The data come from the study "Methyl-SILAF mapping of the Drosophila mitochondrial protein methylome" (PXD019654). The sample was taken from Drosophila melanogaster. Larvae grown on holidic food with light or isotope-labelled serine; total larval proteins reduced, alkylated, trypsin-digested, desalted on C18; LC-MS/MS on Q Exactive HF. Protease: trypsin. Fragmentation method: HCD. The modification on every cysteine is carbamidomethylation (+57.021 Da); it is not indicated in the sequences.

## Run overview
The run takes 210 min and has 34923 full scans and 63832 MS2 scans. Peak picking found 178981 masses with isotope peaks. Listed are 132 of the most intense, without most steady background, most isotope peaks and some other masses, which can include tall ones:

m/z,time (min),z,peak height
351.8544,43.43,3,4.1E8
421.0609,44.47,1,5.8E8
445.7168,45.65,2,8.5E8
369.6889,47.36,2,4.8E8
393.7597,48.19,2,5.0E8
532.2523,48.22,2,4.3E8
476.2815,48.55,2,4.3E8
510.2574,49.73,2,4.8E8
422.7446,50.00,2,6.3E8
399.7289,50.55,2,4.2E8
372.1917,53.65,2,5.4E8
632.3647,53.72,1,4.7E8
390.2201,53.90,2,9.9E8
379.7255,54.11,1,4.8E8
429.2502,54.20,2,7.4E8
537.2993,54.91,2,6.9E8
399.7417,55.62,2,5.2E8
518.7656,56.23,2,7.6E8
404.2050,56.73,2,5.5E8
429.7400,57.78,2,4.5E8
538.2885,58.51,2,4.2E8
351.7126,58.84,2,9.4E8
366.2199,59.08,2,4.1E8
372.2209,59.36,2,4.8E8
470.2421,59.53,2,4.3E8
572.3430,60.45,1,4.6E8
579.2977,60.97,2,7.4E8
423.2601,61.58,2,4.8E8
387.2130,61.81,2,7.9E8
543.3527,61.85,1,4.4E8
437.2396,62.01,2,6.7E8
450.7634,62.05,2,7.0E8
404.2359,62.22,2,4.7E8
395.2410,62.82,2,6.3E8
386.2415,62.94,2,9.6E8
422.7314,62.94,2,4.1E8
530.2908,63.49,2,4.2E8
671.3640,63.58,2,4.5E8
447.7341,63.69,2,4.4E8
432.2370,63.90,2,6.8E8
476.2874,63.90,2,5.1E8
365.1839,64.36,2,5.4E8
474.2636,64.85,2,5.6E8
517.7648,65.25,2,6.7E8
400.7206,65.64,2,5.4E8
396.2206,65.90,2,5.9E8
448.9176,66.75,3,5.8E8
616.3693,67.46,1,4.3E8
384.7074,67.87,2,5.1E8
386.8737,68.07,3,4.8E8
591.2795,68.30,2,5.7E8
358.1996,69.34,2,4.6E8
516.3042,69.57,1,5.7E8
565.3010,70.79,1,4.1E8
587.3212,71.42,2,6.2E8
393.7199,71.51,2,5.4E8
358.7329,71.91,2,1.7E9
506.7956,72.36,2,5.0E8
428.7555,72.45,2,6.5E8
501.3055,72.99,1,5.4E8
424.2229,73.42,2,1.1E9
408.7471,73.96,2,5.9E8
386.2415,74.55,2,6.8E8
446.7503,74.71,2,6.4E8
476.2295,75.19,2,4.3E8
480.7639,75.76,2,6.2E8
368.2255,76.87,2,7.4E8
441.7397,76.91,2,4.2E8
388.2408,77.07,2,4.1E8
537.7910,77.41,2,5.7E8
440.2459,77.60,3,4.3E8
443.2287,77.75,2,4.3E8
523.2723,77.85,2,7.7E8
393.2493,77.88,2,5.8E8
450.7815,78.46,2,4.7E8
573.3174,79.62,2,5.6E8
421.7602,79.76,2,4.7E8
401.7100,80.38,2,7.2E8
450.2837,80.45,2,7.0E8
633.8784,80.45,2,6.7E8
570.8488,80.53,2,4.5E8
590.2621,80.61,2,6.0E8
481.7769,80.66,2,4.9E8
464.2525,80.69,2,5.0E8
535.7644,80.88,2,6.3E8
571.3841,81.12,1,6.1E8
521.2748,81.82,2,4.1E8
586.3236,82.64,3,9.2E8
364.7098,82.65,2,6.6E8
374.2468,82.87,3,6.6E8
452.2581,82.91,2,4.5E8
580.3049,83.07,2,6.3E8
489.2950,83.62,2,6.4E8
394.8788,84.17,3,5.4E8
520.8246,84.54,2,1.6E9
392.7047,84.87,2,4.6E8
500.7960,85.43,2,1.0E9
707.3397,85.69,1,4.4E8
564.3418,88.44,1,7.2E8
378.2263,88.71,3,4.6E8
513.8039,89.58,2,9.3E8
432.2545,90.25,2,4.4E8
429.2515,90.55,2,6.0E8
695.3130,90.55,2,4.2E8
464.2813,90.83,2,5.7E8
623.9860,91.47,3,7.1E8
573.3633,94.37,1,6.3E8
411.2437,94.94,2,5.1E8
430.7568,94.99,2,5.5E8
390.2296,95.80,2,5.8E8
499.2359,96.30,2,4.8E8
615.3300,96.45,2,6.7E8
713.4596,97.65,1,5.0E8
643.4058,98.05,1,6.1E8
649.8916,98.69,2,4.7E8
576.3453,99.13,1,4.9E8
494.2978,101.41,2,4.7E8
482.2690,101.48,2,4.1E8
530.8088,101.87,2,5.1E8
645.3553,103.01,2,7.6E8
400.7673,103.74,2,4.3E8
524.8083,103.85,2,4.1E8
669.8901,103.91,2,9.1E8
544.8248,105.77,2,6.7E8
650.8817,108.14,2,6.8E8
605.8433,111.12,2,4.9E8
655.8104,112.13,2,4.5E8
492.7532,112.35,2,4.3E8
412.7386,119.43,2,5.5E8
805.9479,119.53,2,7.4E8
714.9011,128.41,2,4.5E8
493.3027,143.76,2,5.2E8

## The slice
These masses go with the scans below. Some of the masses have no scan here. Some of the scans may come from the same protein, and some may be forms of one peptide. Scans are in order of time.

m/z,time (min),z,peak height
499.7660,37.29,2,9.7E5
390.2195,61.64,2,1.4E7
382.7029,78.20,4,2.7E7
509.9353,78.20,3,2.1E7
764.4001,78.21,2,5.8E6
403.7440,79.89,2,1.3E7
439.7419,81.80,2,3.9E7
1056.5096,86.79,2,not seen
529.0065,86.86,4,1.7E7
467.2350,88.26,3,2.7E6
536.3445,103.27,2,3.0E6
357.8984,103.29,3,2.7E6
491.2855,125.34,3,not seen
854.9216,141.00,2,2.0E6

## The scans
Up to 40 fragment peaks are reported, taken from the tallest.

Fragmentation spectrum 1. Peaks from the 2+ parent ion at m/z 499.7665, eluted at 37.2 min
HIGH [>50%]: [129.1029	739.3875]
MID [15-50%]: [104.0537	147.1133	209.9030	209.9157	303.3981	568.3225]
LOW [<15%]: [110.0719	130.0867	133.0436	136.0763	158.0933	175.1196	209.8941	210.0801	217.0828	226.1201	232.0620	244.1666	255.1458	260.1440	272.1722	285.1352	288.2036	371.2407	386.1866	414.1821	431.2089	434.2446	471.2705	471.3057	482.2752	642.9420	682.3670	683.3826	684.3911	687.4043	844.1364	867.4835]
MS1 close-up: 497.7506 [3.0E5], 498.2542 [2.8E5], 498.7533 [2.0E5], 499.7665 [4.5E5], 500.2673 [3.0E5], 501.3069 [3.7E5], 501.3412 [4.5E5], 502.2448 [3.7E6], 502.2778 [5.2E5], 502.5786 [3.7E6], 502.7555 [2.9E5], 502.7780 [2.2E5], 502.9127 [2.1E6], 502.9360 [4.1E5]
Ranking:
* MKGNPQAPR	0.99
Annotation:
ion	m/z
y7	739.3875
y5	568.3225
imm(M)	104.0537
y1	175.1196
y8	867.4835
y2	272.1722
b2	260.1440
y6	682.3670
b4	431.2089
y2-NH3	255.1458
y4	471.2705
b4-NH3	414.1821
y1-NH3	158.0933
y8^2+	434.2446

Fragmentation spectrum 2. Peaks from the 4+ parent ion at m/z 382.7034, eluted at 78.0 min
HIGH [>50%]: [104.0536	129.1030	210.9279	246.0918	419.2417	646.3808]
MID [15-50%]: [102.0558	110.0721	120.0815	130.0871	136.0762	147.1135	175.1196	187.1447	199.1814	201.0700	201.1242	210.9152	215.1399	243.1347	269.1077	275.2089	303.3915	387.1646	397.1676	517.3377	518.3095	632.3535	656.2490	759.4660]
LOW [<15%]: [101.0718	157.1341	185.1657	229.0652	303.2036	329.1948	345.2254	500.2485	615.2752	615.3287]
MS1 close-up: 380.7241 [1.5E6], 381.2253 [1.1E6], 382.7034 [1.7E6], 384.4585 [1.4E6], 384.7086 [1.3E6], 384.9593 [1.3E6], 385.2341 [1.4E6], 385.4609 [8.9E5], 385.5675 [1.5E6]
Ranking:
* MHQSGDLIEELKK	0.99
Annotation:
ion	m/z
y1-H2O	129.1030
imm(M)	104.0536
y5	646.3808
y1	147.1135
b2	269.1077
imm(H)	110.0721
y1-NH3	130.0871
b6	656.2490
y6	759.4660
imm(E)	102.0558
y4	517.3377
y2	275.2089
b3	397.1676
imm(Q)	101.0718

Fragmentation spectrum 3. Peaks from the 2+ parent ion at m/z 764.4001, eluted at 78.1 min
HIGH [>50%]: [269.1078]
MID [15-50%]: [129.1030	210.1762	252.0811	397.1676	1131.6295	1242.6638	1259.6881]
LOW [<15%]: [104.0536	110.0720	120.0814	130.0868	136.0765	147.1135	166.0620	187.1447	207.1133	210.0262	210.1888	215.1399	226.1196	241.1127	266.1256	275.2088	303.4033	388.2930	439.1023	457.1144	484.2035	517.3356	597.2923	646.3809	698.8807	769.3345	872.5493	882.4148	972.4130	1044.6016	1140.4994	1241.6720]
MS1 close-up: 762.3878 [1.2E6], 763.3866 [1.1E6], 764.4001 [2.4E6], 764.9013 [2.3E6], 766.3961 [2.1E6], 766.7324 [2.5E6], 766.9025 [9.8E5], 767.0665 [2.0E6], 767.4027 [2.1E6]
Same neutral mass as scan 2, in a different charge state and at about the same time. The peaks in common include that scan's b2, b3, y1, y2, y4 and y5.
Ranking:
* MHQSGDLIEELKK	0.99
Annotation:
ion	m/z
b2	269.1078
y1-H2O	129.1030
y10	1131.6295
y11-NH3	1242.6638
y11	1259.6881
b3	397.1676
a2	241.1127
imm(H)	110.0720
y1	147.1135
y2	275.2088
b4	484.2035
y12^2+	698.8807
y5	646.3809
y11-H2O	1241.6720
y9	1044.6016
b10	1140.4994
y1-NH3	130.0868
y7	872.5493
int(HQ)	266.1256
y3	388.2930
y4	517.3356
imm(M)	104.0536
b7	769.3345
b8	882.4148

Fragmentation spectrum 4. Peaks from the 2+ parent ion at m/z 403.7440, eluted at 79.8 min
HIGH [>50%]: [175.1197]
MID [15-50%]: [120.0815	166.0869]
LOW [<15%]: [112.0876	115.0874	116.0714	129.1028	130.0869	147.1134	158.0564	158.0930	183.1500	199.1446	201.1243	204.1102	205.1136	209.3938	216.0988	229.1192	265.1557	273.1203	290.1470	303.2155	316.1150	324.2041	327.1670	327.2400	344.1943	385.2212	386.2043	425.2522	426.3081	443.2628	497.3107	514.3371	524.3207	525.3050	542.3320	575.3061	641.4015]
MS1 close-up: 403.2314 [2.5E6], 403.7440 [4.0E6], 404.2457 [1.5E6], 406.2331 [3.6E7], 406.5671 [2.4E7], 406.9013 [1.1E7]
Ranking:
* TNKVVVF	0.98
Annotation:
ion	m/z
imm(F)	120.0815
y1	166.0869
b5	542.3320
b4	443.2628
b4-H2O	425.2522
b3	344.1943
y2	265.1557
b5-NH3	525.3050
b6	641.4015
a5	514.3371
b5-H2O	524.3207
b2	216.0988
int(KVVV)	426.3081
b3-NH3	327.1670
int(KVV)	327.2400

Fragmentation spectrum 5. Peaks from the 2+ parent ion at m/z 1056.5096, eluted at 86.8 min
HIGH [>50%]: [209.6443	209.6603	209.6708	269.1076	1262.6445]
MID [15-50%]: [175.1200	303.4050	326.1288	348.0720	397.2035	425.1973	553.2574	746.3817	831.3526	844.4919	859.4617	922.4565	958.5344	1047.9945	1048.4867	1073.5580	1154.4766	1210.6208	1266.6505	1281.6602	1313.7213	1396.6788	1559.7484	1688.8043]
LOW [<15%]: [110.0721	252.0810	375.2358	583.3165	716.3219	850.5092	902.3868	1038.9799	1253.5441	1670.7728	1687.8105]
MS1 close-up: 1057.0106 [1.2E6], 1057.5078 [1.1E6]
Ranking:
* MHGVQYDAHDVLQNESLR	0.99
Annotation:
ion	m/z
b2	269.1076
b3	326.1288
y11	1281.6602
y10	1210.6208
y9	1073.5580
y8	958.5344
y1	175.1200
y12	1396.6788
b7	831.3526
b4	425.1973
b5	553.2574
y7	859.4617
y13	1559.7484
y16^2+	922.4565
y6	746.3817
y14 iso1	1688.8043
a4	397.2035
precursor-NH3^2+	1047.9945
b10	1154.4766
y3	375.2358
b8	902.3868
b11	1253.5441
y14	1687.8105
b6	716.3219
imm(H)	110.0721
y14-NH3	1670.7728

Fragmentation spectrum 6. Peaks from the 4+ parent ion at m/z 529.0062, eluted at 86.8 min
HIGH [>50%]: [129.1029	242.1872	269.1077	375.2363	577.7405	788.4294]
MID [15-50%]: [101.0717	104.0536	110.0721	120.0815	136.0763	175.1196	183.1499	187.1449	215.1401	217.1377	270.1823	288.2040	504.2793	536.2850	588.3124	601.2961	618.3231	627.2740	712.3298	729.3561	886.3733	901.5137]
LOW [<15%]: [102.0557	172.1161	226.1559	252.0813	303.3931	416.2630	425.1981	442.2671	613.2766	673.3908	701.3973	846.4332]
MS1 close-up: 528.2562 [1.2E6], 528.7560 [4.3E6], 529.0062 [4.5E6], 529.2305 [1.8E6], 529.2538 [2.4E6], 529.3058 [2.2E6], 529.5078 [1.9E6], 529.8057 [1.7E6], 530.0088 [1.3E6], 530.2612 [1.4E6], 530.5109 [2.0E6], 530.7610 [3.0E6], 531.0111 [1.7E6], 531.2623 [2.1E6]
Ranking:
* MHGVQYDAHDVLQNESLR isolated at M+1	0.99
Annotation:
ion	m/z
y3	375.2363
b10^2+	577.7405
b2	269.1077
y5	618.3231
y1	175.1196
b11^2+	627.2740
imm(Y)	136.0763
imm(Q)	101.0717
y4	504.2793
y2	288.2040
imm(H)	110.0721
y6-NH3	729.3561
imm(M)	104.0536
y5-NH3	601.2961
imm(E)	102.0557
b4	425.1981

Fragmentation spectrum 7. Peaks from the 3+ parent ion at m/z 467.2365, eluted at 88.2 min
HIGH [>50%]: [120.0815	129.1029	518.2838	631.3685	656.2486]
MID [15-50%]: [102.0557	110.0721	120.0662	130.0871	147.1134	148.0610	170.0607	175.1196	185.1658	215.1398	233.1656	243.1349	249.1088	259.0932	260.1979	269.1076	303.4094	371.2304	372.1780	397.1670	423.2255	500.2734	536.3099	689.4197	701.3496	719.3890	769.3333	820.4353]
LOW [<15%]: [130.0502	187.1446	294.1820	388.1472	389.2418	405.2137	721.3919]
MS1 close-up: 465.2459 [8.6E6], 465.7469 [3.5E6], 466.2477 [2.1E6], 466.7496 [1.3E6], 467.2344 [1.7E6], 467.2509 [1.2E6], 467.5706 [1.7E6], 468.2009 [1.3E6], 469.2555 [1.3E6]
Compared with scan 2, the neutral mass is about 128.10 Da lighter. Shared peaks include scan 2's b2, b3, b6 and y1. Moved by the same mass: scan 2's y4 to 389.2418 (y3 here), y5 to 518.2838 (y4 here), y6 to 631.3685 (y5 here).
Ranking:
* MHQSGDLIEELK	0.99
Annotation:
ion	m/z
y4	518.2838
y1-H2O	129.1029
b6	656.2486
y5	631.3685
y1	147.1134
y2	260.1979
b2	269.1076
b7	769.3333
y4-H2O	500.2734
int(EE)	259.0932
int(IEE)	372.1780
b3	397.1670
int(IE-CO)	215.1398
y3-H2O	371.2304
imm(H)	110.0721
y1-NH3	130.0871
imm(E)	102.0557
int(IE)	243.1349
y3	389.2418
int(QSGD)	388.1472

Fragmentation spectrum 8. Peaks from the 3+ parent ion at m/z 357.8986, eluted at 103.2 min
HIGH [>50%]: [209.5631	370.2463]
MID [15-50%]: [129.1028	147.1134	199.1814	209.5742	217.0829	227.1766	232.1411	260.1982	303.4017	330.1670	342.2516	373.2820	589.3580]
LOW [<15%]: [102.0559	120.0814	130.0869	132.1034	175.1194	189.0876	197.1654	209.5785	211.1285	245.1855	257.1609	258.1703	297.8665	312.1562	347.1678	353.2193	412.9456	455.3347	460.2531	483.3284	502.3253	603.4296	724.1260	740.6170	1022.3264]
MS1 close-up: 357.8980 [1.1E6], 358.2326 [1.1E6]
Ranking:
* KAGIISELLK	0.99
Annotation:
ion	m/z
b4	370.2463
y5	589.3580
y2	260.1982
y1	147.1134
y1-H2O	129.1028
int(ISE)	330.1670
a4	342.2516
y3	373.2820
y1-NH3	130.0869
y4	502.3253
a5	455.3347
b4-NH3	353.2193
b5	483.3284
b3	257.1609
imm(E)	102.0559
int(ISE-H2O)	312.1562

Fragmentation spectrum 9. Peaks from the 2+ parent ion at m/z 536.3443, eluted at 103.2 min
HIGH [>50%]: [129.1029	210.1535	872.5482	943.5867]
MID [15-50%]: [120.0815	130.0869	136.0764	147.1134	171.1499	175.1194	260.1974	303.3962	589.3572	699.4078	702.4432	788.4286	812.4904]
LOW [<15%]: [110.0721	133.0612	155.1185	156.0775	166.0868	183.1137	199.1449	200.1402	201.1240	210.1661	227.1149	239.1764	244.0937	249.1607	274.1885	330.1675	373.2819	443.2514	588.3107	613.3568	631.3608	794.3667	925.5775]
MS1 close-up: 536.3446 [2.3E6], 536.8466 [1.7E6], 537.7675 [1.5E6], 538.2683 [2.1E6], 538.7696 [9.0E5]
Same neutral mass as scan 8, in a different charge state and at about the same time. Shared peaks include that scan's y1, y2, y3 and y5.
Ranking:
* KAGIISELLK	0.99
Annotation:
ion	m/z
y1-H2O	129.1029
y9	943.5867
y8	872.5482
y1	147.1134
y1-NH3	130.0869
y6	702.4432
b7	699.4078
b8	812.4904
y2	260.1974
y5	589.3572
b9	925.5775
b2	200.1402
y3	373.2819
int(ISE)	330.1675
b2-NH3	183.1137
int(IISE)	443.2514

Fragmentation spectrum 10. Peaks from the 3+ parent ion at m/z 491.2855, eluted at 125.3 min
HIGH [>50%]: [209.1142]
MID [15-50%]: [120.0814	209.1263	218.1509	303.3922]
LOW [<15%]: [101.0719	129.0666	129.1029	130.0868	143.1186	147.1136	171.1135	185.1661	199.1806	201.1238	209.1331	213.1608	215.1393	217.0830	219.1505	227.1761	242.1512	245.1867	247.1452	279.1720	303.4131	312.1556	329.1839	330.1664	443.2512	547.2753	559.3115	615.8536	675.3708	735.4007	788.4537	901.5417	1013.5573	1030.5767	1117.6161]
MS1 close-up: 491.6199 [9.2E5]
Ranking:
* AGIISELLKAEEAK	0.99
Annotation:
ion	m/z
y2	218.1509
y6	675.3708
y1-H2O	129.1029
y7	788.4537
y1	147.1136
y5	547.2753
y10	1117.6161
y3-NH3	330.1664
y11^2+	615.8536
y8	901.5417
y10^2+	559.3115
y1-NH3	130.0868
y2-NH3	201.1238
y9	1030.5767
b3	242.1512
int(IISE)	443.2512
a2	101.0719
b2	129.0666
y9-NH3	1013.5573
y3-H2O	329.1839

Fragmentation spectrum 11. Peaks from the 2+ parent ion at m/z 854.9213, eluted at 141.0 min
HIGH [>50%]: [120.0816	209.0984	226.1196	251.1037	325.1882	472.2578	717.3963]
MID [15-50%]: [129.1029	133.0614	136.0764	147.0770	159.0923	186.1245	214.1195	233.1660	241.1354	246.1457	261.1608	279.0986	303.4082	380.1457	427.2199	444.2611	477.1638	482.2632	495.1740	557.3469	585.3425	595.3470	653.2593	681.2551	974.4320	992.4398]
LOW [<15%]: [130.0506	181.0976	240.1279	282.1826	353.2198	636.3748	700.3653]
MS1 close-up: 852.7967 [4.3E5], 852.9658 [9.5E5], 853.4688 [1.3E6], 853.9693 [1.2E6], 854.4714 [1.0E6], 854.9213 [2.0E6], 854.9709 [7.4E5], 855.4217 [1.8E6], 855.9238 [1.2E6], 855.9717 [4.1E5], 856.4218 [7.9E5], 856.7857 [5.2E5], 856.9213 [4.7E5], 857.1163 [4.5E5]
Ranking:
* DYTDWPTIPQVFIN	0.99
Annotation:
ion	m/z
int(PQV)	325.1882
y6	717.3963
int(PQVF)	472.2578
a2	251.1037
imm(F)	120.0816
int(PQVFI)	585.3425
b2	279.0986
b5	681.2551
b4	495.1740
y1	133.0614
imm(W)	159.0923
y2	246.1457
a5	653.2593
imm(Y)	136.0764
b8-H2O	974.4320
b4-H2O	477.1638
b3	380.1457
b8	992.4398
y6-NH3	700.3653
int(PTIPQV)	636.3748

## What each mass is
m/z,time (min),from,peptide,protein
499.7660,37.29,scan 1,MKGNPQAPR,Grx5
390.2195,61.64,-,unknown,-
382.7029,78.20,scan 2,MHQSGDLIEELKK,Grx5
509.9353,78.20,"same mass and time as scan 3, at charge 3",MHQSGDLIEELKK,Grx5
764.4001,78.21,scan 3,MHQSGDLIEELKK,Grx5
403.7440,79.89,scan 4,TNKVVVF,Grx5
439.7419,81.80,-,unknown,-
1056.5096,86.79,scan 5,MHGVQYDAHDVLQNESLR,Grx5
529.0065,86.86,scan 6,MHGVQYDAHDVLQNESLR isolated at M+1,Grx5
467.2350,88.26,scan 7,MHQSGDLIEELK,Grx5
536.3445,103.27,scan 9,KAGIISELLK,Grx5
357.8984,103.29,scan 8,KAGIISELLK,Grx5
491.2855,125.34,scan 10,AGIISELLKAEEAK,Grx5
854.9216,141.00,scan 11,DYTDWPTIPQVFIN,Grx5

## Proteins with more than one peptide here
- Scans 1, 2, 3, 4, 5, 6, 7, 8, 9, 10 and 11: 8 peptides of Glutaredoxin-related protein 5, mitochondrial (Grx5, Q8SXQ5). These scans cover residues 50-65, 78-95, 100-113 and 126-152 of its 159 residues.